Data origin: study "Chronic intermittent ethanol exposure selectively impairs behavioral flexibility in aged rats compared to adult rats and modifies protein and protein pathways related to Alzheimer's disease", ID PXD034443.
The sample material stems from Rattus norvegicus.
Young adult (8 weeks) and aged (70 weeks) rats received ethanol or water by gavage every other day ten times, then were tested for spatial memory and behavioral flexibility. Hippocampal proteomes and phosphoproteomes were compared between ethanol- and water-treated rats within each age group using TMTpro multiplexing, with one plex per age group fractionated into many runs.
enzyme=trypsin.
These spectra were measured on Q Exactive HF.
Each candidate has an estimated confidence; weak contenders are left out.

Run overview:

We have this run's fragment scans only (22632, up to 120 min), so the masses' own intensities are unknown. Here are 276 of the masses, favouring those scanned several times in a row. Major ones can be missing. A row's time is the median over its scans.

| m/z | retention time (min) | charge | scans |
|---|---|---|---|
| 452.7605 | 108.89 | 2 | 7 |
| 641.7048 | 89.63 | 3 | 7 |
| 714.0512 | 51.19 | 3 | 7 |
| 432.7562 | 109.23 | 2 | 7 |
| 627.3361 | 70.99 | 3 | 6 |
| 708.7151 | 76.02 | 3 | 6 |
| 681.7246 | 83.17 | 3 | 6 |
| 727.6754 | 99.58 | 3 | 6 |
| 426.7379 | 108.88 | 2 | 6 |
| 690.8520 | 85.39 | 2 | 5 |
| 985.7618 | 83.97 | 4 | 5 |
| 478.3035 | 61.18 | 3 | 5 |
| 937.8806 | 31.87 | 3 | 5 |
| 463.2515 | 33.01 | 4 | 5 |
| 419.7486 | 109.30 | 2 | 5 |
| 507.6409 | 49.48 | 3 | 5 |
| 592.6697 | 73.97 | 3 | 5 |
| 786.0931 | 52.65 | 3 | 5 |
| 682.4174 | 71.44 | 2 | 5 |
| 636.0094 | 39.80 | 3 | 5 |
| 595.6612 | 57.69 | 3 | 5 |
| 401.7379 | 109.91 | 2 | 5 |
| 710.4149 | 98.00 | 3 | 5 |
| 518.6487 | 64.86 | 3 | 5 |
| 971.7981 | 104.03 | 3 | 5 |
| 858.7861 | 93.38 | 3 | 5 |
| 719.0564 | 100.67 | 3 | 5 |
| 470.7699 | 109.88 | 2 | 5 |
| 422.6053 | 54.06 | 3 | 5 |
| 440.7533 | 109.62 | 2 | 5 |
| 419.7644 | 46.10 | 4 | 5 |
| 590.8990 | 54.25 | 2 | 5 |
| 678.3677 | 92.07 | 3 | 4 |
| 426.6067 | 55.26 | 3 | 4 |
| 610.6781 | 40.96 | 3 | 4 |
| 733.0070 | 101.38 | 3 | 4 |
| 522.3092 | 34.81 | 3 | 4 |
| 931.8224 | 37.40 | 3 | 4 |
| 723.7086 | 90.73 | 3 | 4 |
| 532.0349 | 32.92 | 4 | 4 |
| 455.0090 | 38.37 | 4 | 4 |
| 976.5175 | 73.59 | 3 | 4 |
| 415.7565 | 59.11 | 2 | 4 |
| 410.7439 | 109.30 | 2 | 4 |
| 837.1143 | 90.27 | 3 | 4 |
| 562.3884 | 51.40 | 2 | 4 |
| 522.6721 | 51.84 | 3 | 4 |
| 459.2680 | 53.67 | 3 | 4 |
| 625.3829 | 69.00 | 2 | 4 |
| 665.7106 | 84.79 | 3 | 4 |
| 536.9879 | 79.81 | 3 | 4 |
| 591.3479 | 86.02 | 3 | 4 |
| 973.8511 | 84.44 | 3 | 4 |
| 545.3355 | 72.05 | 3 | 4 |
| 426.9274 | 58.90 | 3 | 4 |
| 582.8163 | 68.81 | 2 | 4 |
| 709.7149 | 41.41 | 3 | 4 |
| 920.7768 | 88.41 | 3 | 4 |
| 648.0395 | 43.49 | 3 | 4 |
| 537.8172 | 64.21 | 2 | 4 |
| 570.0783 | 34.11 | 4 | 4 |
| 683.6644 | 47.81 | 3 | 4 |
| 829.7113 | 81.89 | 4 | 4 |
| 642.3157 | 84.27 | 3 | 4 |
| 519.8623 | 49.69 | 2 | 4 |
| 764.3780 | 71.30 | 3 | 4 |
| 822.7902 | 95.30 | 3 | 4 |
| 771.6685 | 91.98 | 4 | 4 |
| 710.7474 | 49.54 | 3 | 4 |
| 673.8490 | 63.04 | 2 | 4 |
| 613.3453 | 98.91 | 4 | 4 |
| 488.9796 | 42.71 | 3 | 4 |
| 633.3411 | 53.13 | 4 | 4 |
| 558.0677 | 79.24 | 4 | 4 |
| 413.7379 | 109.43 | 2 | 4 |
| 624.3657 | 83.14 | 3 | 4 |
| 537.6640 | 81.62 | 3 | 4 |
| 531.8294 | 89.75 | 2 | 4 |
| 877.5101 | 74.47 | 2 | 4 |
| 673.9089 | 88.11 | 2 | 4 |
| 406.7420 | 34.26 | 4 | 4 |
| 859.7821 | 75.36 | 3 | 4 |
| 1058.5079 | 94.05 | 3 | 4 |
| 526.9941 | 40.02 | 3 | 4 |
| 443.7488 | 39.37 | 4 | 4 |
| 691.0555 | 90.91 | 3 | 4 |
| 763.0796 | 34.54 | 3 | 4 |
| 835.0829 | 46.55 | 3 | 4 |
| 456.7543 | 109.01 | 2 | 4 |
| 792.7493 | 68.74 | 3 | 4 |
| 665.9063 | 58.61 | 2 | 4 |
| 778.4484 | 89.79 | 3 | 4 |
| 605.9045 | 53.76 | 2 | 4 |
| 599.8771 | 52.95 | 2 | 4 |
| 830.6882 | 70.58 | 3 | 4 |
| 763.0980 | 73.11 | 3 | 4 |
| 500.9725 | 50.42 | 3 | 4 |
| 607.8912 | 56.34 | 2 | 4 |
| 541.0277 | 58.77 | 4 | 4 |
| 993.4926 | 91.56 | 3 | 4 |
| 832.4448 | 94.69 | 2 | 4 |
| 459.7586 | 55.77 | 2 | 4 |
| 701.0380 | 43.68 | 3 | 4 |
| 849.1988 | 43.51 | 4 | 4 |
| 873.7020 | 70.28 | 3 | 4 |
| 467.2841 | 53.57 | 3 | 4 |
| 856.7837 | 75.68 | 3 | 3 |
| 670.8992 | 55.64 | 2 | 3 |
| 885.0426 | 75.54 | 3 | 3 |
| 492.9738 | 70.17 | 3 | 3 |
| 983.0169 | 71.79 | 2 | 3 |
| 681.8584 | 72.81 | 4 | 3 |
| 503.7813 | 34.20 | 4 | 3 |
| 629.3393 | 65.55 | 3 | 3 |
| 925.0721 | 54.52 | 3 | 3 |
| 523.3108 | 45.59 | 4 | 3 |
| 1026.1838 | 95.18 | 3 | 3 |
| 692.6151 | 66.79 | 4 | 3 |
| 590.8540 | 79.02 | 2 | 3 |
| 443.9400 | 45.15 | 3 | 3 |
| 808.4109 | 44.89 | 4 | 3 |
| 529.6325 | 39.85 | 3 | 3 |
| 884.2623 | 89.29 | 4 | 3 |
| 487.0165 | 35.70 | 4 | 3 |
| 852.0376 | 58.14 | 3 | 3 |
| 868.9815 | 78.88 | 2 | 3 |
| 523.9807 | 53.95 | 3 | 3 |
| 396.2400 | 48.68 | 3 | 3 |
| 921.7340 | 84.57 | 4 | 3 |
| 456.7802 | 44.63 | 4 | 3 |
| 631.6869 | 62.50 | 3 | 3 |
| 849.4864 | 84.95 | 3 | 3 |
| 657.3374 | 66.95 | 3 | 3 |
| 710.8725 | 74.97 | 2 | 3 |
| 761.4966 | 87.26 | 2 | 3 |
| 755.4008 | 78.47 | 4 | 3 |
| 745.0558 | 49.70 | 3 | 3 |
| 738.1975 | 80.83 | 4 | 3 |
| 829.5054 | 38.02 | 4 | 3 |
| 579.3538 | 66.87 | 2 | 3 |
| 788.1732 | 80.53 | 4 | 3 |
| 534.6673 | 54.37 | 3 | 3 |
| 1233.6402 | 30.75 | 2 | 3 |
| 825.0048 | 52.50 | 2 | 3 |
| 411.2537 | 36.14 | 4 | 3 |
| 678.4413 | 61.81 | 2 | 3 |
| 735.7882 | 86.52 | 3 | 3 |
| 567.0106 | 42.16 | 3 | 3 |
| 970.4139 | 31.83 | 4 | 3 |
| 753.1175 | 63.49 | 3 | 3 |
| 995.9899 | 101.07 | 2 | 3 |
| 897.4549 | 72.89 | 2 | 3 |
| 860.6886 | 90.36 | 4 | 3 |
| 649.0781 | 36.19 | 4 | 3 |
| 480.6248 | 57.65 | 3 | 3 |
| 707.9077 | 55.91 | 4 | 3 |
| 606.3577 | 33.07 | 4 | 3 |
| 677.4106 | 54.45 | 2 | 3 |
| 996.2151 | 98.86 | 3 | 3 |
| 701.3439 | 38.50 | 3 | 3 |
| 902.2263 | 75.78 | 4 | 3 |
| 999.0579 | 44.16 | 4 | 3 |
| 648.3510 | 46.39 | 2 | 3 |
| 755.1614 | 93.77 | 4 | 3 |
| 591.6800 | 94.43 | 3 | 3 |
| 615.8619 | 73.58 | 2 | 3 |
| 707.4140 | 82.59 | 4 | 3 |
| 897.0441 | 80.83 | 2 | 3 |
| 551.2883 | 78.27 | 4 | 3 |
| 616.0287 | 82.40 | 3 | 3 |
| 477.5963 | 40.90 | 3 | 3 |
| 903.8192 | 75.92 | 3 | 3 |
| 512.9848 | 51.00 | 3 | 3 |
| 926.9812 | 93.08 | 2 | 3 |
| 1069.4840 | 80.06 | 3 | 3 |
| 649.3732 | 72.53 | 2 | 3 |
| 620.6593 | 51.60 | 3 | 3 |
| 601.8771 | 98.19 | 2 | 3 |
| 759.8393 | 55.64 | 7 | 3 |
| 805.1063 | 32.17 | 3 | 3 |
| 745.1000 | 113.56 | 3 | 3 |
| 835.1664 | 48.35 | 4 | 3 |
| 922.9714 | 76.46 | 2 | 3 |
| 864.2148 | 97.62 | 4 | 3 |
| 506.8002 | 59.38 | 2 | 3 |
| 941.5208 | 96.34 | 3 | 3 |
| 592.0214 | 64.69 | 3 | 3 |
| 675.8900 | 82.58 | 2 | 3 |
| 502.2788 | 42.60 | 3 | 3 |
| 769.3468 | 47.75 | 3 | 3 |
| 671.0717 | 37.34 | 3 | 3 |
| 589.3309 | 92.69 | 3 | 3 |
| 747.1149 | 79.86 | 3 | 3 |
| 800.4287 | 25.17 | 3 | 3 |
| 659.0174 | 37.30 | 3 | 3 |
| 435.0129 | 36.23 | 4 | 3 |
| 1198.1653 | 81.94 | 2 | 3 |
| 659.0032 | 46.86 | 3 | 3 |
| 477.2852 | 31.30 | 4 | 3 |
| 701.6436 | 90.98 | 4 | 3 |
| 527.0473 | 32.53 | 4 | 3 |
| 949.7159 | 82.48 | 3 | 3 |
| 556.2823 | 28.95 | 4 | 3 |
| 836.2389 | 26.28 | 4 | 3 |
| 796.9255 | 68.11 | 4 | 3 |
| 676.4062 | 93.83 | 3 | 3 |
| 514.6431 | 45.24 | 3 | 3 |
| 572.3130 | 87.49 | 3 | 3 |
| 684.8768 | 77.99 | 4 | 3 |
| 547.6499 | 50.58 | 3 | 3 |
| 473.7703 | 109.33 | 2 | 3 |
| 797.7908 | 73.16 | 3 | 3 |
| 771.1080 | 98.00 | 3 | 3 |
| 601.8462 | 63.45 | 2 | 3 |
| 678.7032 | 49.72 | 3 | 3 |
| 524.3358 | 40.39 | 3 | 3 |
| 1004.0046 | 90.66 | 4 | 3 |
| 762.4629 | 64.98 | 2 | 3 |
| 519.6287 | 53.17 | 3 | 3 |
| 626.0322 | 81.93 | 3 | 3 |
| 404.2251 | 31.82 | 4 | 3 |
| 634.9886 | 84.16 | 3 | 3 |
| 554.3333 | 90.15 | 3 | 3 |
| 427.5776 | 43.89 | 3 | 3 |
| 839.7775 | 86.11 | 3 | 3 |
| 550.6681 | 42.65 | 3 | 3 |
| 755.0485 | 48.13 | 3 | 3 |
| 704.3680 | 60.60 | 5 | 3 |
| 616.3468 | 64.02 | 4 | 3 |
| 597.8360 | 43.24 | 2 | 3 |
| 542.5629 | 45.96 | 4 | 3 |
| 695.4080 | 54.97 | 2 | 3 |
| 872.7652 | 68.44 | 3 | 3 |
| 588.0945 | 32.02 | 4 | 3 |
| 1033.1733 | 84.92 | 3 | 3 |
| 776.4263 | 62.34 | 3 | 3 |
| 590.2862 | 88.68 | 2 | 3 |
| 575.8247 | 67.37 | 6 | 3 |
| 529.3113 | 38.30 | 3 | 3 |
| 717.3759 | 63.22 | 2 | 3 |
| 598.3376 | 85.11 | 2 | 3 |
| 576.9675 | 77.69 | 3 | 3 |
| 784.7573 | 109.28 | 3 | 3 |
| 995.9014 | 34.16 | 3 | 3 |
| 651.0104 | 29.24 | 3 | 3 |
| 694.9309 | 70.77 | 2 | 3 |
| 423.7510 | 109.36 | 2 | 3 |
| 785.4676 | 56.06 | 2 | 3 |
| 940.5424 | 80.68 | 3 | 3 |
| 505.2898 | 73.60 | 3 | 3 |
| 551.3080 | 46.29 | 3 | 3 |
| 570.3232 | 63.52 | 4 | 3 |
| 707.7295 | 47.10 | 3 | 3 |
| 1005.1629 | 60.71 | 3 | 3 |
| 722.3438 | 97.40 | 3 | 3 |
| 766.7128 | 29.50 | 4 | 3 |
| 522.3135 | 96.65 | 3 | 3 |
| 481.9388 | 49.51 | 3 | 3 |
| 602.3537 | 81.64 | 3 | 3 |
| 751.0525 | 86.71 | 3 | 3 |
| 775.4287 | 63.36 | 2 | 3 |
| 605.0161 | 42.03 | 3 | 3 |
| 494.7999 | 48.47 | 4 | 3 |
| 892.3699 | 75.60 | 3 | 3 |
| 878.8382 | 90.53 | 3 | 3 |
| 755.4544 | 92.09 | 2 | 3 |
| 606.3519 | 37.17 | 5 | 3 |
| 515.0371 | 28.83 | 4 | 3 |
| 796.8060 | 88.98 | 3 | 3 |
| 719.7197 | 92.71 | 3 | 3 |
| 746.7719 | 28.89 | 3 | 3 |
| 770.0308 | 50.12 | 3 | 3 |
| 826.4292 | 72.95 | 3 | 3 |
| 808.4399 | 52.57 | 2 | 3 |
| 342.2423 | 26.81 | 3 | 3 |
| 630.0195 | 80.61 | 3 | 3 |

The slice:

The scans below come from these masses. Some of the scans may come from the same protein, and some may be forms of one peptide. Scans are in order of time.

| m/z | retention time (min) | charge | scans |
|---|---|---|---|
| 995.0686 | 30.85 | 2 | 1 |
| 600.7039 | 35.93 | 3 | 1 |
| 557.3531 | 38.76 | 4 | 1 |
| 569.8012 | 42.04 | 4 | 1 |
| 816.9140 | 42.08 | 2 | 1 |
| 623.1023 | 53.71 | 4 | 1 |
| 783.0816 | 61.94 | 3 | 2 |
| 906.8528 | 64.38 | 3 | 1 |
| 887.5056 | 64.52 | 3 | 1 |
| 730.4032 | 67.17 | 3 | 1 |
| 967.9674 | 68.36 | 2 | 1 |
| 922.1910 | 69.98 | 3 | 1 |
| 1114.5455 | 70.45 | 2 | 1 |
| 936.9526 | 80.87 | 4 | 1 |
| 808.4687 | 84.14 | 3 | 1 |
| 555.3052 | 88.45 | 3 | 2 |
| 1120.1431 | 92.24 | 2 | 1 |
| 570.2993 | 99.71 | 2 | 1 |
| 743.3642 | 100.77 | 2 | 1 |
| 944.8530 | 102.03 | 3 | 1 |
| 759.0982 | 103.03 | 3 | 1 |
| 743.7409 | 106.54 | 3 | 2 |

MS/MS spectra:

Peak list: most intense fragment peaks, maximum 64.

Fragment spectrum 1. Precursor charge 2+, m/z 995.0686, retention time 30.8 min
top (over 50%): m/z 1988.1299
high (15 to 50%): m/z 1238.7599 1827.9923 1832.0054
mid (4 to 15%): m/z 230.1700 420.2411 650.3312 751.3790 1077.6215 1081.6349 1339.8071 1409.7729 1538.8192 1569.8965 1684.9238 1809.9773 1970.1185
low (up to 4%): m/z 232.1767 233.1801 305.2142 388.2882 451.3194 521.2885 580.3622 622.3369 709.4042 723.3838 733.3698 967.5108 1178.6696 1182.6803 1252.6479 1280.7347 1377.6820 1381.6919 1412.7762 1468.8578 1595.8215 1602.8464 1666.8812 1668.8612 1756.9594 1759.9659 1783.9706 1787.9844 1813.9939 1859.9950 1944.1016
Proposed peptides:
- (tmtpro)-DTETPK(tmtpro)EEK(tmtpro)	99%
Protein: Brevican core protein (Bcan, P55068)
Identified fragments:
1238.7599 y5
1569.8965 y8
751.3790 b4
1409.7729 b7
1339.8071 y6
650.3312 b3
420.2411 b1
1538.8192 b8
451.3194 y1
580.3622 y2
305.2142 whole tag
709.4042 y3
1280.7347 b6
733.3698 b4-H2O
521.2885 b2
723.3838 a4
622.3369 a3
1468.8578 y7

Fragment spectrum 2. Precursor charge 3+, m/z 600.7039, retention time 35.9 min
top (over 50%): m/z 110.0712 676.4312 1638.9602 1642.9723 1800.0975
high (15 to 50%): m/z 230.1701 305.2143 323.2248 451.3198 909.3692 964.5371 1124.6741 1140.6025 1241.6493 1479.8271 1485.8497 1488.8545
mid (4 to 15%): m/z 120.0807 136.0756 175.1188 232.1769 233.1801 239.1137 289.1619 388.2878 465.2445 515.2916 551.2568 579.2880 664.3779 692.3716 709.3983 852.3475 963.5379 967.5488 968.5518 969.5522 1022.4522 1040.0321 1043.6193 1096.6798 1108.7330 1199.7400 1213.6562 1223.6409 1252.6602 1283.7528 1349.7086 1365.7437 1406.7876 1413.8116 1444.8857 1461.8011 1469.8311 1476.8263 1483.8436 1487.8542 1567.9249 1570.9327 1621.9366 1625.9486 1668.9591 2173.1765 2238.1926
Proposed peptides:
- (tmtpro)-C(cam)NLK(tmtpro)PQK(tmtpro)	70%
- something else	30%
Protein: Tyrosine--tRNA ligase, cytoplasmic (Yars1, Q4KM49), if the peptide is right
Identified fragments:
676.4312 y3
1800.0975 p
1124.6741 b4
451.3198 y1
305.2143 whole tag
692.3716 b3
1096.6798 a4
1108.7330 y4
579.2880 b2
664.3779 a3
465.2445 b1

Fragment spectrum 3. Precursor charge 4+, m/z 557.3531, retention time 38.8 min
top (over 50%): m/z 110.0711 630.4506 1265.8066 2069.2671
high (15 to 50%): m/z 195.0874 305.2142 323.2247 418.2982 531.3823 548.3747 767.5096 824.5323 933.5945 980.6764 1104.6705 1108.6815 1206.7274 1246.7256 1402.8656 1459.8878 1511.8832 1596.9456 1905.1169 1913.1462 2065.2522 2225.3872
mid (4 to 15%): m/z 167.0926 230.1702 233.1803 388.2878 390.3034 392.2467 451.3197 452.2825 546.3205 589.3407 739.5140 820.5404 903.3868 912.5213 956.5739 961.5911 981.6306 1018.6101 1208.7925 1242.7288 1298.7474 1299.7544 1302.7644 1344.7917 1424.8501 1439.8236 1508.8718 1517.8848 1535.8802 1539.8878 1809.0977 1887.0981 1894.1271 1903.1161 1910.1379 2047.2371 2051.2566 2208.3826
Proposed peptides:
- (tmtpro)-IIVHGHGLDK(tmtpro)PK(tmtpro)	99%
Protein: FK506-binding protein-like (Fkbpl, Q6MG81)
Identified fragments:
110.0711 immonium H
630.4506 b3
1265.8066 y6
531.3823 b2
548.3747 y2
1402.8656 y7
418.2982 b1
1246.7256 b9
1459.8878 y8
767.5096 b4
824.5323 b5
1596.9456 y9
305.2142 whole tag
933.5945 a6
980.6764 y3
195.0874 internal HG
1018.6101 b7
451.3197 y1
961.5911 b6
167.0926 internal HG-CO
1208.7925 y5
390.3034 a1
739.5140 a4
1809.0977 y11

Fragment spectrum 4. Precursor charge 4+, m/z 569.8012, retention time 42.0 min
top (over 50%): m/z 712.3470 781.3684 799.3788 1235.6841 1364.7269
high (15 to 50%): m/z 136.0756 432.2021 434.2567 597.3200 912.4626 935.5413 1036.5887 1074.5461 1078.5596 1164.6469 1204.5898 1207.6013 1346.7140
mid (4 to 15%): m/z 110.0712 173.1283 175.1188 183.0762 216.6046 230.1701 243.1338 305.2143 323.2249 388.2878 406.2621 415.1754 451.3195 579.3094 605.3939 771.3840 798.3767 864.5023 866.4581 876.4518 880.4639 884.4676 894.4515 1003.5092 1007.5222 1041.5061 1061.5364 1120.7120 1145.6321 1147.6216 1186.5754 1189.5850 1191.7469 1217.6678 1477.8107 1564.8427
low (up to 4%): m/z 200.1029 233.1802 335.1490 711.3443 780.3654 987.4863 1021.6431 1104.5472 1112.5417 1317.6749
Proposed peptides:
- (tmtpro)-EYDSLEAQTAK(tmtpro)PC(cam)R	99%
Protein: Growth differentiation factor 1 (Cers1, Q1HL14)
Identified fragments:
799.3788 b4
712.3470 b3
1235.6841 y8
1364.7269 y9
781.3684 b4-H2O
1036.5887 y6
434.2567 b1
1164.6469 y7
432.2021 y3
597.3200 b2
912.4626 b5
1346.7140 y9-H2O
935.5413 y5
136.0756 immonium Y
864.5023 y4
1041.5061 b6
305.2143 whole tag
771.3840 a4
1147.6216 y7-NH3
415.1754 y3-NH3
1477.8107 y10
175.1188 y1
884.4676 a5
894.4515 b5-H2O
1217.6678 y8-H2O
1564.8427 y11
216.6046 y3++
605.3939 internal TAK(tmtpro)
579.3094 b2-H2O
406.2621 a1
243.1338 internal LE
1112.5417 b7
200.1029 internal AQ
335.1490 y2

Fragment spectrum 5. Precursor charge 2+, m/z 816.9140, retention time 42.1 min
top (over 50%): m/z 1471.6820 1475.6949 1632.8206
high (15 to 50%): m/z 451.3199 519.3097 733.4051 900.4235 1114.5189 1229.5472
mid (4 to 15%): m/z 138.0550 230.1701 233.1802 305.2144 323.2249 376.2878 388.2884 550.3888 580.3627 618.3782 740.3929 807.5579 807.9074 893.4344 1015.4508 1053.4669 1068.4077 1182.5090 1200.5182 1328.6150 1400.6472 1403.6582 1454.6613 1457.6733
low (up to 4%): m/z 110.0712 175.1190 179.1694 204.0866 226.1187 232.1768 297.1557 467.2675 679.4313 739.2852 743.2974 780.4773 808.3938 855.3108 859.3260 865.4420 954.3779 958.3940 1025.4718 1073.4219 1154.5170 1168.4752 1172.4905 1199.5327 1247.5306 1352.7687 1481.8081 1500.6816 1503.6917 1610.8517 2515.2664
Proposed peptides:
- (tmtpro)-VDVDC(cam)C(cam)EK(tmtpro)	99%
Protein: Lymphocyte antigen 6H (Ly6h, F1LNW6)
Identified fragments:
1632.8206 p
519.3097 b2
733.4051 b4
900.4235 y4
451.3199 y1
1229.5472 y7
1114.5189 y6
305.2144 whole tag
1015.4508 y5
1182.5090 b7
740.3929 y3
376.2878 a1
618.3782 b3
580.3627 y2
893.4344 b5
1053.4669 b6
807.9074 p-H2O++
1025.4718 a6
865.4420 a5
1154.5170 a7
808.3938 p-NH3++

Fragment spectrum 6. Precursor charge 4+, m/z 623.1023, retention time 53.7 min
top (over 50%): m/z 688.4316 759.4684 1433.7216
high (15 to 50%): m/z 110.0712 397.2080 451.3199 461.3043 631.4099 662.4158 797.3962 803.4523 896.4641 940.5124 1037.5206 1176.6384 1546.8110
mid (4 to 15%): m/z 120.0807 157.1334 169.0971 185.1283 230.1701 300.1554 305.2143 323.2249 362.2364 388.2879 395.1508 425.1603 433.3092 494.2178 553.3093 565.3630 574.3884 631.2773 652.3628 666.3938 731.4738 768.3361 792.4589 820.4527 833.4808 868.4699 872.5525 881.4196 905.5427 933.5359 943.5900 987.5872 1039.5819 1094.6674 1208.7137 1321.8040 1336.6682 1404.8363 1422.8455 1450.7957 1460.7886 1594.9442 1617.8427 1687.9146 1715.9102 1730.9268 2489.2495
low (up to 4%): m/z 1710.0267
Proposed peptides:
- (tmtpro)-GVLGGALAIPC(cam)HVHHLRPPPS	99%
Protein: Brevican core protein (Bcan, P55068)
Identified fragments:
1433.7216 y12
759.4684 b6
688.4316 b5
940.5124 y8
461.3043 b2
110.0712 immonium H
803.4523 y7
397.2080 y4
1546.8110 y13
631.4099 b4
1176.6384 y10
574.3884 b3
1039.5819 y9
1617.8427 y14
1336.6682 y11
666.3938 y6
943.5900 b8
395.1508 internal PC(cam)H
553.3093 y5
731.4738 a6
872.5525 b7
300.1554 y3
362.2364 b1
157.1334 internal AL-CO
305.2143 whole tag
494.2178 internal PC(cam)HV
433.3092 a2
631.2773 internal PC(cam)HVH
185.1283 internal AL
1730.9268 y15
768.3361 internal PC(cam)HVHH

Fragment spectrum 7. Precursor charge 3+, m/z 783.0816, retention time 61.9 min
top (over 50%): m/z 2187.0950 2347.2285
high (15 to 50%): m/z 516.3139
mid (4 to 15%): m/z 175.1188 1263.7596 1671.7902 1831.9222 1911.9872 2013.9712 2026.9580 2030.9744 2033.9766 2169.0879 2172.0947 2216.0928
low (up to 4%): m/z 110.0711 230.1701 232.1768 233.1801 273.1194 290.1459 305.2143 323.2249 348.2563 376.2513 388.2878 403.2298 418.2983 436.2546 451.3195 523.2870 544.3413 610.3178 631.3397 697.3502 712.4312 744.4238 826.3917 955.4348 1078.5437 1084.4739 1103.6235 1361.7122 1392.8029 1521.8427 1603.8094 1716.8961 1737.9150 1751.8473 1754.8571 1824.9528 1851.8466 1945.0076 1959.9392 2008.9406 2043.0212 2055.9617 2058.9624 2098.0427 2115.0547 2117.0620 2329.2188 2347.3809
Proposed peptides:
- (tmtpro)-MSSSEEESK(tmtpro)IDLLDR	99%
Protein: Tyrosine--tRNA ligase, cytoplasmic (Yars1, Q4KM49)
Identified fragments:
2347.2285 p
516.3139 y4
175.1188 y1
1831.9222 b11
1911.9872 y14
1263.7596 y8
436.2546 b1
305.2143 whole tag
826.3917 b5
1603.8094 b9
1521.8427 y10
1392.8029 y9
631.3397 y5
1078.5437 b14-NH3++
955.4348 b6
744.4238 y6
1824.9528 y13
1737.9150 y12
1084.4739 b7
523.2870 b2
697.3502 b4
1945.0076 b12
610.3178 b3
1716.8961 b10
273.1194 y2-NH3
290.1459 y2
403.2298 y3

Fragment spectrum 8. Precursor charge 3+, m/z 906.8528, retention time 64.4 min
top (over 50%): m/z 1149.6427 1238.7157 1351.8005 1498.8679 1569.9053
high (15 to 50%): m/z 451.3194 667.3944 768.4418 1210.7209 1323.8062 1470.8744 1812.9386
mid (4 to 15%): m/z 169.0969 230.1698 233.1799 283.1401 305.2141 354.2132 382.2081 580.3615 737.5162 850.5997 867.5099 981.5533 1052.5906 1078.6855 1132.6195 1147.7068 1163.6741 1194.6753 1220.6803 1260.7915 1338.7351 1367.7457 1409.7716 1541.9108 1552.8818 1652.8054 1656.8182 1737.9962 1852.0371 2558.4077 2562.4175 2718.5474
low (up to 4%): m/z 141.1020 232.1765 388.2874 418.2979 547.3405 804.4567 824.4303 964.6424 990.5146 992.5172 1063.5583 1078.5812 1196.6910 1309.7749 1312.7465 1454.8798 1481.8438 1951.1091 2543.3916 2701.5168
Proposed peptides:
- (tmtpro)-K(tmtpro)LGGNC(cam)IFAPANVTSEK(tmtpro)	99%
Protein: 3-hydroxyacyl-CoA dehydrogenase type-2 (Hsd17b10, O70351)
Identified fragments:
1498.8679 b8
1569.9053 b9
1351.8005 b7
1238.7157 b6
1149.6427 y8
768.4418 y4
1323.8062 a7
1210.7209 a6
667.3944 y3
451.3194 y1
1470.8744 a8
1220.6803 y9
283.1401 internal PAN
981.5533 y6
580.3615 y2
1078.6855 b5
867.5099 y5
737.5162 b1
1052.5906 y7
1541.9108 a9
2718.5474 p
1852.0371 b12
1367.7457 y10
850.5997 b2
305.2141 whole tag
1737.9962 b11
1132.6195 y8-NH3
382.2081 internal PANV
1552.8818 b9-NH3
169.0969 internal AP
1951.1091 b13
141.1020 internal AP-CO
1481.8438 b8-NH3
964.6424 b4

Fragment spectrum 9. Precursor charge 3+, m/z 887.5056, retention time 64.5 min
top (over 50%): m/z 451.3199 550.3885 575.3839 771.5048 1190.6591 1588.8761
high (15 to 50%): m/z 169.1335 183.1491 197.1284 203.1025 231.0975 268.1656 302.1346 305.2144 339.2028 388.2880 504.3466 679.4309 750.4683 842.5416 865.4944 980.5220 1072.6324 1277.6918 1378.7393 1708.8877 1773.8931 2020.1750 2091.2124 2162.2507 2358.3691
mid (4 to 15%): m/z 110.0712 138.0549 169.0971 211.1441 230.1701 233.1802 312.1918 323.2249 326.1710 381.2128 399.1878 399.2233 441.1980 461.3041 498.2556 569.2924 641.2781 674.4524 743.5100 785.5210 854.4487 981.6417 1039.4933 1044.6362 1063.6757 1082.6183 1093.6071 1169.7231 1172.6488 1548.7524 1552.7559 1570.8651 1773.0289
Proposed peptides:
- TEAPVAAK(tmtpro)PLTSPLDDAEVK(tmtpro)	99%
Protein: Vesicle-associated membrane protein-associated protein B (Vapb, Q9Z269)
Identified fragments:
771.5048 internal PVAAK(tmtpro)
1190.6591 y8
451.3199 y1
1588.8761 y12
550.3885 y2
575.3839 internal AAK(tmtpro)
1072.6324 b8
231.0975 b2
750.4683 y4
169.1335 internal PV-CO
980.5220 y6
679.4309 y3
865.4944 y5
1277.6918 y9
305.2144 whole tag
268.1656 internal APV
504.3466 internal AK(tmtpro)
197.1284 internal PV
302.1346 b3
203.1025 a2
1378.7393 y10
183.1491 internal PL-CO
339.2028 internal APVA
211.1441 internal PL
674.4524 internal VAAK(tmtpro)
1093.6071 y7
441.1980 internal PLDD
1570.8651 y12-H2O
326.1710 internal PLD
1044.6362 a8
169.0971 internal AP
399.1878 b4
641.2781 internal PLDDAE
312.1918 internal PLT
399.2233 internal PLTS
569.2924 b6
498.2556 b5
1172.6488 y8-H2O

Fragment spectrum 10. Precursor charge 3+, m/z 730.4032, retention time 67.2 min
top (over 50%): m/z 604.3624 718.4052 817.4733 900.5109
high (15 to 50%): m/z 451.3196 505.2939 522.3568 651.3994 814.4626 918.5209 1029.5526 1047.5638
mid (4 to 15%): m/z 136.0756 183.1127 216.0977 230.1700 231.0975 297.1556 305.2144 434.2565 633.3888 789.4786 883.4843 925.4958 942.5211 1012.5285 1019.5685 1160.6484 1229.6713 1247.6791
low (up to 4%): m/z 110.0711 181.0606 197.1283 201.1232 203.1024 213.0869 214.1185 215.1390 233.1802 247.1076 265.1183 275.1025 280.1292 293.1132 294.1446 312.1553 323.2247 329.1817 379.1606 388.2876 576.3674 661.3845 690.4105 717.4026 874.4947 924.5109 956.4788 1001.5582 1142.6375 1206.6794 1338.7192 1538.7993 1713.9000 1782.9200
Proposed peptides:
- (tmtpro)-EAVNVTEISQYEAK(tmtpro)	99%
Protein: Family with sequence similarity 169, member A (Fam169a, A0A8I6G2A6)
Identified fragments:
718.4052 b4
900.5109 b6-H2O
817.4733 b5
604.3624 b3
1047.5638 b7
522.3568 y2
814.4626 y4
651.3994 y3
1029.5526 y6
451.3196 y1
918.5209 b6
505.2939 b2
434.2565 b1
216.0977 internal SQ
633.3888 y3-H2O
136.0756 immonium Y
231.0975 internal TE
789.4786 a5
1160.6484 b8
942.5211 y5
305.2144 whole tag
925.4958 y5-NH3
183.1127 internal VT-H2O
1229.6713 b9-H2O
1247.6791 b9
1012.5285 y6-NH3
1019.5685 a7
214.1185 internal VN
924.5109 y5-H2O
293.1132 internal YE
1142.6375 y7
201.1232 internal VT
265.1183 internal YE-CO
576.3674 a3
690.4105 a4
213.0869 internal TE-H2O
1538.7993 b11
379.1606 internal SQY
275.1025 internal YE-H2O
203.1024 internal TE-CO
329.1817 internal ISQ

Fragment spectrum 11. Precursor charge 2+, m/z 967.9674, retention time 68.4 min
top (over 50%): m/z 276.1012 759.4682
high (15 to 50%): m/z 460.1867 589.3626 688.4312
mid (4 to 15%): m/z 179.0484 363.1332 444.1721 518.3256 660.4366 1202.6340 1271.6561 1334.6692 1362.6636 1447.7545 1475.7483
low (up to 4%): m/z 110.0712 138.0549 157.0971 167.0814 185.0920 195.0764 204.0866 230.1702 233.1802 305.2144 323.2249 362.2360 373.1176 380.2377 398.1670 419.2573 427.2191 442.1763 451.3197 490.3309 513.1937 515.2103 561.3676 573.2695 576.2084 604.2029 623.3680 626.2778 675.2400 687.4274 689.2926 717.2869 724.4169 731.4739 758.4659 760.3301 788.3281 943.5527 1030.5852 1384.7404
Proposed peptides:
- (tmtpro)-GGVAVAPSSGDC(cam)IPSPC(cam)	99%
Protein: Brevican core protein (Bcan, P55068)
Identified fragments:
276.1012 y2
759.4682 b6
688.4312 b5
589.3626 b4
460.1867 y4
179.0484 y1
1362.6636 b12
518.3256 b3
363.1332 y3
1202.6340 b11
1475.7483 b13
1334.6692 a12
1447.7545 a13
444.1721 internal PSSGD
660.4366 a5
604.2029 internal PSSGDC(cam)
185.0920 internal PS
490.3309 a3
943.5527 b8
167.0814 internal PS-H2O
442.1763 y4-H2O
419.2573 b2
157.0971 internal GV
305.2144 whole tag
1030.5852 b9
731.4739 a6
362.2360 b1
573.2695 y5
561.3676 a4

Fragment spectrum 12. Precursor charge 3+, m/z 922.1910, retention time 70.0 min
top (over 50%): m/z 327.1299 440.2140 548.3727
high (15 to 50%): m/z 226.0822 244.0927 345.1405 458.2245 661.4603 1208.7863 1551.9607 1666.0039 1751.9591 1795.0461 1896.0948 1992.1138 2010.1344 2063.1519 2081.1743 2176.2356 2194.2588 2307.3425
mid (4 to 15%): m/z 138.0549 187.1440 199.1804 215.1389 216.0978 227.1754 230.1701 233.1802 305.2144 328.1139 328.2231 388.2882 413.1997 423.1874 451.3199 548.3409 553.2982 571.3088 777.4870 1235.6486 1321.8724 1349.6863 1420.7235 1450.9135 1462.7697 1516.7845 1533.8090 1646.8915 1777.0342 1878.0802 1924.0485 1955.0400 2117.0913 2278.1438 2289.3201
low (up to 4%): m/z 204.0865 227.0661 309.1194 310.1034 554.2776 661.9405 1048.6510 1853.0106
Proposed peptides:
- NETIILANTENTELK(tmtpro)DLPK(tmtpro)	99%
Protein: Twinfilin-1 (Twf1, Q5RJR2)
Identified fragments:
548.3727 y2
327.1299 b3-H2O
440.2140 b4-H2O
2081.1743 y13
244.0927 b2
2010.1344 y12
2194.2588 y14
345.1405 b3
1551.9607 y8
661.4603 y3
458.2245 b4
2063.1519 y13-H2O
1208.7863 y5
1666.0039 y9
1896.0948 y11
1992.1138 y12-H2O
2307.3425 y15
2176.2356 y14-H2O
1795.0461 y10
226.0822 b2-H2O
571.3088 b5
451.3199 y1
1450.9135 y7
216.0978 a2
305.2144 whole tag
2289.3201 y15-H2O
215.1389 internal TI
553.2982 b5-H2O
187.1440 internal TI-CO
227.1754 internal II
328.2231 internal TII
1878.0802 y11-H2O
199.1804 internal II-CO
1321.8724 y6
1777.0342 y10-H2O
328.1139 b3-NH3
227.0661 b2-NH3
554.2776 b5-NH3

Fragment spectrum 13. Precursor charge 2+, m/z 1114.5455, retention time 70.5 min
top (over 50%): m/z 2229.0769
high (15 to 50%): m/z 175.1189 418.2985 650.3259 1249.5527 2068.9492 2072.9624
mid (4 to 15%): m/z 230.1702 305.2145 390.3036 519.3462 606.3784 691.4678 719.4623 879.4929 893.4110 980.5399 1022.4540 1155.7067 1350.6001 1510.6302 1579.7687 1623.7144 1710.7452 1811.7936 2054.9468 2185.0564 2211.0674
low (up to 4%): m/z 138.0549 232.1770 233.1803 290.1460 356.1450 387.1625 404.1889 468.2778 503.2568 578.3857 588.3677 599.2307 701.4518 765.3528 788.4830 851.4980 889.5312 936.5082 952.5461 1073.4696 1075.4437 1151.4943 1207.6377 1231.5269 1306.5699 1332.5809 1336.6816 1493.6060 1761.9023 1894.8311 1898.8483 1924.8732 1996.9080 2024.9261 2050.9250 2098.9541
Proposed peptides:
- (tmtpro)-LTSIC(cam)TPEEQDFVNDR	99%
Protein: Brevican core protein (Bcan, P55068)
Identified fragments:
650.3259 y5
418.2985 b1
175.1189 y1
980.5399 b6
606.3784 b3
879.4929 b5
719.4623 b4
519.3462 b2
390.3036 a1
1022.4540 y8
305.2145 whole tag
893.4110 y7
691.4678 a4
599.2307 internal PEEQD
588.3677 b3-H2O
765.3528 y6
701.4518 b4-H2O
851.4980 a5
387.1625 y3-NH3
952.5461 a6
503.2568 y4
1231.5269 y10-NH3
404.1889 y3
1151.4943 y9
356.1450 internal PEE
290.1460 y2
578.3857 a3
1332.5809 y11-NH3

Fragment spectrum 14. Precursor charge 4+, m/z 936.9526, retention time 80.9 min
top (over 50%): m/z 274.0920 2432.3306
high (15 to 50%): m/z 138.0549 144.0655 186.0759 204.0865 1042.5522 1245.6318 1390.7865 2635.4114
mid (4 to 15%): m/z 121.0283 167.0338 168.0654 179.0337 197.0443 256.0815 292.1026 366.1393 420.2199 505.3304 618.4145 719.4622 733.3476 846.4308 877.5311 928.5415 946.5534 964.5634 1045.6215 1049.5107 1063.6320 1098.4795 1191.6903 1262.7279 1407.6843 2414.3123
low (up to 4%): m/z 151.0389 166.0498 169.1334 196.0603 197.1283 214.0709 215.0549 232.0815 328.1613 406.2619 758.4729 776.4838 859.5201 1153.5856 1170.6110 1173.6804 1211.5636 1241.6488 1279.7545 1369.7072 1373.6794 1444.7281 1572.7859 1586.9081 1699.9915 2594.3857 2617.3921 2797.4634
Proposed peptides:
- (tmtpro)-TVLTGTSVQAQPVLPTDSASR with O-linked sugar of composition HexNAc2Hex2NeuAc2 (+1312.455 Da); the site is not settled	90%
Protein: Brevican core protein (Bcan, P55068)
Identified fragments:
2432.3306 Y0
274.0920 NeuAc-H2O
204.0865 HexNAc
186.0759 HexNAc-H2O
1042.5522 y10
2635.4114 Y1
138.0549 HexNAc fragment
144.0655 HexNAc fragment
1390.7865 b11
733.3476 y7
292.1026 NeuAc
1262.7279 b10
946.5534 b7-H2O
1045.6215 b8-H2O
1063.6320 b8
618.4145 b3
1191.6903 b9
719.4622 b4
877.5311 b6
964.5634 b7
168.0654 HexNAc-2H2O
420.2199 y4
366.1393 HexHexNAc
846.4308 y8
505.3304 b2
776.4838 b5
1241.6488 y12
1699.9915 b14
1170.6110 y11
406.2619 b1
1369.7072 y13
197.1283 internal PV
1586.9081 b13
859.5201 b6-H2O
758.4729 b5-H2O
1153.5856 y11-NH3
169.1334 internal PV-CO
1173.6804 b9-H2O
328.1613 internal QAQ

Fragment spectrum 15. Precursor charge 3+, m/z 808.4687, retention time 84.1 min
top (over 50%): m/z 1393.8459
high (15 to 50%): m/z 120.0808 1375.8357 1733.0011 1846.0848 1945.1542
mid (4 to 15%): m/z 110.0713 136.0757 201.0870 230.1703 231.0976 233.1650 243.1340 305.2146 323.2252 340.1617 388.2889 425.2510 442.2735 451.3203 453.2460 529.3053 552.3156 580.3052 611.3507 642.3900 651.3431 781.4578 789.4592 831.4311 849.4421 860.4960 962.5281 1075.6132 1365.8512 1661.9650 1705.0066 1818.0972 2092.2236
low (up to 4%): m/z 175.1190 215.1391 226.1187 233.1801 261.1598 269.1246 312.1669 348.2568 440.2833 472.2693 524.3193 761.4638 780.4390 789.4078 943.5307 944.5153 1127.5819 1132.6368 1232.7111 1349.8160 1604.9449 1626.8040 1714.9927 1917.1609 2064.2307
Proposed peptides:
- (tmtpro)-HSLFATK(tmtpro)PGGGALVFLEA	99%
Protein: N-acetylgalactosamine kinase (Galk2, Q5XIG6)
Identified fragments:
1393.8459 b7
1733.0011 b12
1846.0848 b13
120.0808 immonium F
1945.1542 b14
1375.8357 b7-H2O
340.1617 internal PGGGA
201.0870 y2-H2O
789.4592 b4
110.0713 immonium H
453.2460 internal PGGGAL
860.4960 b5
1661.9650 b11
642.3900 b3
1365.8512 a7
1705.0066 a12
305.2146 whole tag
1818.0972 a13
2092.2236 b15
233.1650 internal LF-CO
442.2735 b1
529.3053 b2
243.1340 internal LE
269.1246 internal PGGG
1714.9927 b12-H2O
1917.1609 a14
261.1598 internal LF
215.1391 internal LE-CO
1604.9449 b10
472.2693 b6-H2O++
943.5307 b6-H2O
2064.2307 a15
761.4638 a4

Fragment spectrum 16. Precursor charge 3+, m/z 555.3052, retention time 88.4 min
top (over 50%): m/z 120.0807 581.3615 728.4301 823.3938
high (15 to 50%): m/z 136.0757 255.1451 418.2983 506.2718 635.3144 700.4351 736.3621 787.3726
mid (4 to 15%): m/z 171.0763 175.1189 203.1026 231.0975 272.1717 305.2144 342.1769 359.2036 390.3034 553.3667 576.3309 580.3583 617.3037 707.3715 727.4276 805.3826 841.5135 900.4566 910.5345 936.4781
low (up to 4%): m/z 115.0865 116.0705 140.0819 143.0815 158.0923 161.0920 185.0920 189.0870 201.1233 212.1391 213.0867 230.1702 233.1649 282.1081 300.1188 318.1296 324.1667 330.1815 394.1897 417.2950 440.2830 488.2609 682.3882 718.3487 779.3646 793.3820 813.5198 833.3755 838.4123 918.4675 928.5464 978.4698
Proposed peptides:
- (tmtpro)-IYFLSTEFSPR	99%
Protein: Inactive dipeptidyl peptidase 10 (Dpp10, Q6Q629)
Identified fragments:
581.3615 b2
728.4301 b3
120.0807 immonium F
823.3938 y7
418.2983 b1
506.2718 y4
635.3144 y5
736.3621 y6
255.1451 y2-NH3
700.4351 a3
136.0757 immonium Y
359.2036 y3
390.3034 a1
841.5135 b4
272.1717 y2
936.4781 y8
553.3667 a2
805.3826 y7-H2O
175.1189 y1
305.2144 whole tag
342.1769 y3-NH3
910.5345 b5-H2O
171.0763 internal ST-H2O
203.1026 internal TE-CO
617.3037 y5-H2O
231.0975 internal TE
161.0920 internal ST-CO
918.4675 y8-H2O
300.1188 internal STE-H2O
488.2609 y4-H2O
813.5198 a4
189.0870 internal ST
158.0923 y1-NH3
185.0920 internal SP
318.1296 internal STE
213.0867 internal TE-H2O
928.5464 b5
201.1233 internal LS
718.3487 y6-H2O

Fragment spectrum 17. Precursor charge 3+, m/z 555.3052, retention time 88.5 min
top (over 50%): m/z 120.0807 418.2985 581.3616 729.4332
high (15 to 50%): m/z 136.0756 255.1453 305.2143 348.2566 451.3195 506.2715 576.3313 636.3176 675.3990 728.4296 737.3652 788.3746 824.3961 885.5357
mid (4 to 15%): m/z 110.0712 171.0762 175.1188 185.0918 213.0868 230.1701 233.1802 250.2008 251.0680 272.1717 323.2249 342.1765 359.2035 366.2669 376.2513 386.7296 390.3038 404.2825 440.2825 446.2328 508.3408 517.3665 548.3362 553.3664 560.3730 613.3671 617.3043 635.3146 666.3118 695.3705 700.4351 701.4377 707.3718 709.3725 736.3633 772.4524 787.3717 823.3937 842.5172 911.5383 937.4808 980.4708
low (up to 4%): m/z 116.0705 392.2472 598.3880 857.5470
The same precursor as scan 16 and at about the same time. Shared peaks include that scan's b3, y1, y2, y3, y4, y5, y6 and y7.
Proposed peptides:
- (tmtpro)-IYFLSTEFSPR	99%
Protein: Inactive dipeptidyl peptidase 10 (Dpp10, Q6Q629)
Identified fragments:
581.3616 b2
120.0807 immonium F
418.2985 b1
506.2715 y4
728.4296 b3
136.0756 immonium Y
255.1453 y2-NH3
305.2143 whole tag
390.3038 a1
175.1188 y1
823.3937 y7
359.2035 y3
272.1717 y2
553.3664 a2
635.3146 y5
736.3633 y6
700.4351 a3
617.3043 y5-H2O
342.1765 y3-NH3
185.0918 internal SP

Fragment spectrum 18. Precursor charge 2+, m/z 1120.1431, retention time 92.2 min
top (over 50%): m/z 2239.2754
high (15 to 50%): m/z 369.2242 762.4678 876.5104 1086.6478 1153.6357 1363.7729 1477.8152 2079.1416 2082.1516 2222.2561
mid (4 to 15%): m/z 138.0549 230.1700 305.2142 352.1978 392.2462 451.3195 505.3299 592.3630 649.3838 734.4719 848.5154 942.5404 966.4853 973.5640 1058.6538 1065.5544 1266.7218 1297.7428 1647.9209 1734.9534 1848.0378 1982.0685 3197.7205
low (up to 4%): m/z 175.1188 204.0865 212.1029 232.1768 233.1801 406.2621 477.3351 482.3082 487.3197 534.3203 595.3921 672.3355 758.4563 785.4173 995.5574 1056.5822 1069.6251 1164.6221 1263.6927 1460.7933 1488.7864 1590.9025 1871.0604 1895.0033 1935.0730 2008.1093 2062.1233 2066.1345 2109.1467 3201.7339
Proposed peptides:
- (tmtpro)-SISGLNPLPNPSYLLPPR	99%
Protein: Alpha-internexin (Ina, P23565)
Identified fragments:
2239.2754 p
1363.7729 y12
1153.6357 y10
876.5104 b6
1086.6478 b8
1477.8152 y13
369.2242 y3
762.4678 b5
1734.9534 y16
392.2462 b1
942.5404 y8
649.3838 b4
1647.9209 y15
505.3299 b2
592.3630 b3
734.4719 a5
973.5640 b7
1848.0378 y17
352.1978 y3-NH3
1297.7428 b10
1058.6538 a8
305.2142 whole tag
1266.7218 y11
848.5154 a6
175.1188 y1
1590.9025 y14
482.3082 y4
1460.7933 y13-NH3
477.3351 a2
1056.5822 y9
1871.0604 b15
1069.6251 b8-NH3
758.4563 y6
595.3921 y5
487.3197 b2-H2O
672.3355 internal PNPSYL
212.1029 internal NP

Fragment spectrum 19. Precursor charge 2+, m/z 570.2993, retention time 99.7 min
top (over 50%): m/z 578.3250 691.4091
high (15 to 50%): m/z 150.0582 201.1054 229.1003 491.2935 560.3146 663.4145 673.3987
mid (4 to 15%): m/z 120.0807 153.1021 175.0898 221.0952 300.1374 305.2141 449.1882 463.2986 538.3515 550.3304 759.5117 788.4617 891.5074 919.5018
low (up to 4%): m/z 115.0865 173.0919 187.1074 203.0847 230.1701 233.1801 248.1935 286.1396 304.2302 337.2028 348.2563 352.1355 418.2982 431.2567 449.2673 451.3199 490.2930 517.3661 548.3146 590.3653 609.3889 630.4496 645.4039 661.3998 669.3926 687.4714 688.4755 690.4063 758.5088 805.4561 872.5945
Proposed peptides:
- (tmtpro)-WSLPMAM	99%
Protein: Succinate dehydrogenase cytochrome b560 subunit, mitochondrial (Sdhc, F7FI92)
Identified fragments:
691.4091 b3
578.3250 b2
150.0582 y1
201.1054 internal PM-CO
560.3146 b2-H2O
229.1003 internal PM
673.3987 b3-H2O
663.4145 a3
491.2935 b1
221.0952 y2
300.1374 internal PMA
919.5018 b5
463.2986 a1
305.2141 whole tag
449.1882 y4
788.4617 b4
550.3304 a2
891.5074 a5
203.0847 y2-H2O
352.1355 y3

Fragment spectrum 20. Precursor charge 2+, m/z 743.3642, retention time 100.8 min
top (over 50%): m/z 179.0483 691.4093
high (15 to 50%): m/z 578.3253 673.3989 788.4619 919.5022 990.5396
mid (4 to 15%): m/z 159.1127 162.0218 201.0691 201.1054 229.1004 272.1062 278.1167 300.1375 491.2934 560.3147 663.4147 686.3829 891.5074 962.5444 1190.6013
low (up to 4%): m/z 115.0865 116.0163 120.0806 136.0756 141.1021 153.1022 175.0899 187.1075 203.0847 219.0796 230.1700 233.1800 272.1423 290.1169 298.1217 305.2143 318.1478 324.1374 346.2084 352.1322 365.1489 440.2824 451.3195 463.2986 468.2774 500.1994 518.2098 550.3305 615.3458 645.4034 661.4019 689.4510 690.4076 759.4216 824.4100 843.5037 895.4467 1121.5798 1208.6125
Relative to scan 19, the neutral mass is about 346.13 Da heavier. Recurring here: that scan's b1, b2, b3, b4 and b5.
Proposed peptides:
- (tmtpro)-WSLPMAMSVC(cam)	99%
Protein: Succinate dehydrogenase cytochrome b560 subunit, mitochondrial (Sdhc, F7FI92)
Identified fragments:
691.4093 b3
179.0483 y1
919.5022 b5
578.3253 b2
990.5396 b6
788.4619 b4
673.3989 b3-H2O
300.1375 internal PMA
491.2934 b1
278.1167 y2
663.4147 a3
1190.6013 b8-H2O
229.1004 internal PM
560.3147 b2-H2O
272.1062 internal AMS-H2O
962.5444 a6
891.5074 a5
201.1054 internal PM-CO
201.0691 internal MS-H2O
159.1127 internal SV-CO
463.2986 a1
1121.5798 b7
305.2143 whole tag
1208.6125 b8
219.0796 internal MS
365.1489 y3
550.3305 a2
187.1075 internal SV
203.0847 internal MA
290.1169 internal AMS
175.0899 internal MA-CO
518.2098 internal PMAMS
318.1478 internal MSV

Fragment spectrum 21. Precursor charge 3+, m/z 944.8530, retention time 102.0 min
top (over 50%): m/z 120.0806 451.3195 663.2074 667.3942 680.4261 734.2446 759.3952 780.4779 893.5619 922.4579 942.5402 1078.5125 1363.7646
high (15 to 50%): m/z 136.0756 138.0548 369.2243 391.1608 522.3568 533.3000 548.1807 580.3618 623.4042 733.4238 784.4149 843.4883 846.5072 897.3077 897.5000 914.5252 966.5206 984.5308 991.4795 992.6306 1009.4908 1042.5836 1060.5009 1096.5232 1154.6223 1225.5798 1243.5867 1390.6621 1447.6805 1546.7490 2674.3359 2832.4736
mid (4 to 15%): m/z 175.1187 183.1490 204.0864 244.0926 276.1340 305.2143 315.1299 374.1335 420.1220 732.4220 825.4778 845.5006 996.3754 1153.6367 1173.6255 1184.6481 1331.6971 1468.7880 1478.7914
Proposed peptides:
- (tmtpro)-FSTSGLSISGLN(deam)PLPNPSYLLPPR	45%
- (tmtpro)-FSTSGLSISGLNPLPN(deam)PSYLLPPR	40%
Protein: Alpha-internexin (Ina, P23565)
Identified fragments (first sequence):
120.0806 immonium F
942.5402 y8
1363.7646 y12
136.0756 immonium Y
966.5206 b7-H2O
984.5308 b7
369.2243 y3
897.5000 b6
784.4149 b5
1478.7914 y13
1153.6367 y10
305.2143 whole tag
175.1187 y1
1184.6481 b9

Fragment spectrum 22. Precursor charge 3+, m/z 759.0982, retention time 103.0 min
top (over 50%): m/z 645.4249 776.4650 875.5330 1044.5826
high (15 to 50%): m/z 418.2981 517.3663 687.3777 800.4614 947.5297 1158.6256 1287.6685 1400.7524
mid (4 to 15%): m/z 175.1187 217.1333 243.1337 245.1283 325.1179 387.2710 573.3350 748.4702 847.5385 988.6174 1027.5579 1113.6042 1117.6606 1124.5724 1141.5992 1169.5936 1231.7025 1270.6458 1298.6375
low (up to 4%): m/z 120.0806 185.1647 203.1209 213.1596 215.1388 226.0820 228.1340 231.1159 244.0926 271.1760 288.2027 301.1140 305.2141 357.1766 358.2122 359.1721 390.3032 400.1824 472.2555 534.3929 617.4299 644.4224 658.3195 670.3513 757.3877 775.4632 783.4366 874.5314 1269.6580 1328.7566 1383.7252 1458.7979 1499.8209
Proposed peptides:
- (tmtpro)-LVQMVIENPFLNGEVIR	99%
Protein: 3-hydroxyacyl-CoA dehydrogenase type-2 (Hsd17b10, O70351)
Identified fragments:
645.4249 b3
776.4650 b4
1044.5826 y9
875.5330 b5
800.4614 y7
1158.6256 y10
517.3663 b2
687.3777 y6
1287.6685 y11
947.5297 y8
418.2981 b1
1400.7524 y12
988.6174 b6
573.3350 y5
175.1187 y1
1270.6458 y11-NH3
217.1333 internal PF-CO
1117.6606 b7
748.4702 a4
245.1283 internal PF
1027.5579 y9-NH3
847.5385 a5
243.1337 internal IE
387.2710 y3
1231.7025 b8
1141.5992 y10-NH3
670.3513 y6-NH3
1458.7979 b10-NH3
390.3032 a1
1383.7252 y12-NH3
120.0806 immonium F
185.1647 internal VI-CO
288.2027 y2
226.0820 internal EN-H2O
617.4299 a3
359.1721 internal VQM
357.1766 internal IEN
783.4366 y7-NH3
213.1596 internal VI
244.0926 internal EN
215.1388 internal IE-CO
1499.8209 y13
1269.6580 y11-H2O
301.1140 internal NGE
658.3195 internal PFLNGE
472.2555 internal QMVI
203.1209 internal MV-CO
305.2141 whole tag
358.2122 internal PFL
400.1824 internal NGEV
228.1340 internal VQ
1328.7566 b9
271.1760 y2-NH3
231.1159 internal MV

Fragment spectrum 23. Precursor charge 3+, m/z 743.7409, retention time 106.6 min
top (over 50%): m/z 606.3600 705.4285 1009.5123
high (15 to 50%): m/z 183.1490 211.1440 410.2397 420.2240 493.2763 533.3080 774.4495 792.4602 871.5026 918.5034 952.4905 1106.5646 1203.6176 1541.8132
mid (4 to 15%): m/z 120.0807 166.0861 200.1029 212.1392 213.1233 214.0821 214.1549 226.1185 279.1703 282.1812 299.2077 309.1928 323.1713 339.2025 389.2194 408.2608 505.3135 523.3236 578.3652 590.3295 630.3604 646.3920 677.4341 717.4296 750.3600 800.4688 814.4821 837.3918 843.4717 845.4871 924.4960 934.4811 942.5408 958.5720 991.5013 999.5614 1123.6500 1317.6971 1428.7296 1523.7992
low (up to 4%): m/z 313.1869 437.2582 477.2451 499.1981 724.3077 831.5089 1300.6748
Proposed peptides:
- (tmtpro)-MGLVSC(cam)GPPPQLPLAQIF	99%
Protein: Brevican core protein (Bcan, P55068)
Identified fragments:
1009.5123 b7
606.3600 b3
705.4285 b4
792.4602 b5
1541.8132 b12
1203.6176 b9
952.4905 b6
533.3080 internal PPPQL
493.2763 b2
410.2397 internal PLAQ
1106.5646 b8
211.1440 internal LP
774.4495 b5-H2O
420.2240 internal PPPQ
183.1490 internal LP-CO
282.1812 internal PLA
279.1703 y2
578.3652 a3
323.1713 internal PPQ
1428.7296 b11
166.0861 y1
934.4811 b6-H2O
200.1029 internal AQ
991.5013 b7-H2O
924.4960 a6
523.3236 internal PLAQI
120.0807 immonium F
408.2608 a1
677.4341 a4
630.3604 internal PPPQLP
1123.6500 y10
1523.7992 b12-H2O
339.2025 internal PQL
226.1185 internal PQ
646.3920 internal PPQLPL
389.2194 y3-H2O
313.1869 internal LAQ
1300.6748 b10

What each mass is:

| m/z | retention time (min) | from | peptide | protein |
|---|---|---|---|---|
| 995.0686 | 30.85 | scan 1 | (tmtpro)-DTETPK(tmtpro)EEK(tmtpro) | Bcan |
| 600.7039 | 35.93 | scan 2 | (tmtpro)-C(cam)NLK(tmtpro)PQK(tmtpro) (uncertain) | Yars1, if the peptide is right |
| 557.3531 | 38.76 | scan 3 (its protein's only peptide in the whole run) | (tmtpro)-IIVHGHGLDK(tmtpro)PK(tmtpro) | Fkbpl (rests on one peptide) |
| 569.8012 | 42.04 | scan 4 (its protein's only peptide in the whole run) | (tmtpro)-EYDSLEAQTAK(tmtpro)PC(cam)R | Cers1 (rests on one peptide) |
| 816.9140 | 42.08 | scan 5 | (tmtpro)-VDVDC(cam)C(cam)EK(tmtpro) | Ly6h |
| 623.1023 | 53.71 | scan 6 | (tmtpro)-GVLGGALAIPC(cam)HVHHLRPPPS | Bcan |
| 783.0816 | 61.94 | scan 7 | (tmtpro)-MSSSEEESK(tmtpro)IDLLDR | Yars1 |
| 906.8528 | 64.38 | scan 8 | (tmtpro)-K(tmtpro)LGGNC(cam)IFAPANVTSEK(tmtpro) | Hsd17b10 |
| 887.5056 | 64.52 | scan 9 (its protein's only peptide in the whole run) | TEAPVAAK(tmtpro)PLTSPLDDAEVK(tmtpro) | Vapb (rests on one peptide) |
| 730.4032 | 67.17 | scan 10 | (tmtpro)-EAVNVTEISQYEAK(tmtpro) | Fam169a |
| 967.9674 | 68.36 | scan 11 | (tmtpro)-GGVAVAPSSGDC(cam)IPSPC(cam) | Bcan |
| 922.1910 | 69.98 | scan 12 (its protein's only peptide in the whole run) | NETIILANTENTELK(tmtpro)DLPK(tmtpro) | Twf1 (rests on one peptide) |
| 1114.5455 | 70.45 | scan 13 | (tmtpro)-LTSIC(cam)TPEEQDFVNDR | Bcan |
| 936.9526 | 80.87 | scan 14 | (tmtpro)-TVLTGTSVQAQPVLPTDSASR with O-linked sugar of composition HexNAc2Hex2NeuAc2 (+1312.455 Da); the site is not settled | Bcan |
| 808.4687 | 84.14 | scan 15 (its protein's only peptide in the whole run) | (tmtpro)-HSLFATK(tmtpro)PGGGALVFLEA | Galk2 (rests on one peptide) |
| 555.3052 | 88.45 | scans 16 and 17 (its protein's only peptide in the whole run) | (tmtpro)-IYFLSTEFSPR | Dpp10 (rests on one peptide) |
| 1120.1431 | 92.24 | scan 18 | (tmtpro)-SISGLNPLPNPSYLLPPR | Ina |
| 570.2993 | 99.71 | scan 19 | (tmtpro)-WSLPMAM | Sdhc |
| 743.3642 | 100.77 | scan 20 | (tmtpro)-WSLPMAMSVC(cam) | Sdhc |
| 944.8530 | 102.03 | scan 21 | (tmtpro)-FSTSGLSISGLN(deam)PLPNPSYLLPPR (site uncertain) | Ina |
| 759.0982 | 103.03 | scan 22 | (tmtpro)-LVQMVIENPFLNGEVIR | Hsd17b10 |
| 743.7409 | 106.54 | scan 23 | (tmtpro)-MGLVSC(cam)GPPPQLPLAQIF | Bcan |

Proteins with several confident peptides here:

- Scans 1, 6, 11, 13, 14 and 23: 6 peptides of Brevican core protein (Bcan, P55068). These scans cover residues 46-66, 456-464, 594-631, 699-714 and 786-803 of its 883 residues.
- Scans 8 and 22: 2 peptides of 3-hydroxyacyl-CoA dehydrogenase type-2 (Hsd17b10, O70351). These scans cover residues 53-69 and 236-252 of its 261 residues.
- Scans 18 and 21: 2 peptides of Alpha-internexin (Ina, P23565). These scans cover residues 407-430 of its 505 residues.
- Scans 19 and 20: 2 peptides of Succinate dehydrogenase cytochrome b560 subunit, mitochondrial (Sdhc, F7FI92). These scans cover residues 61-70 of its 169 residues.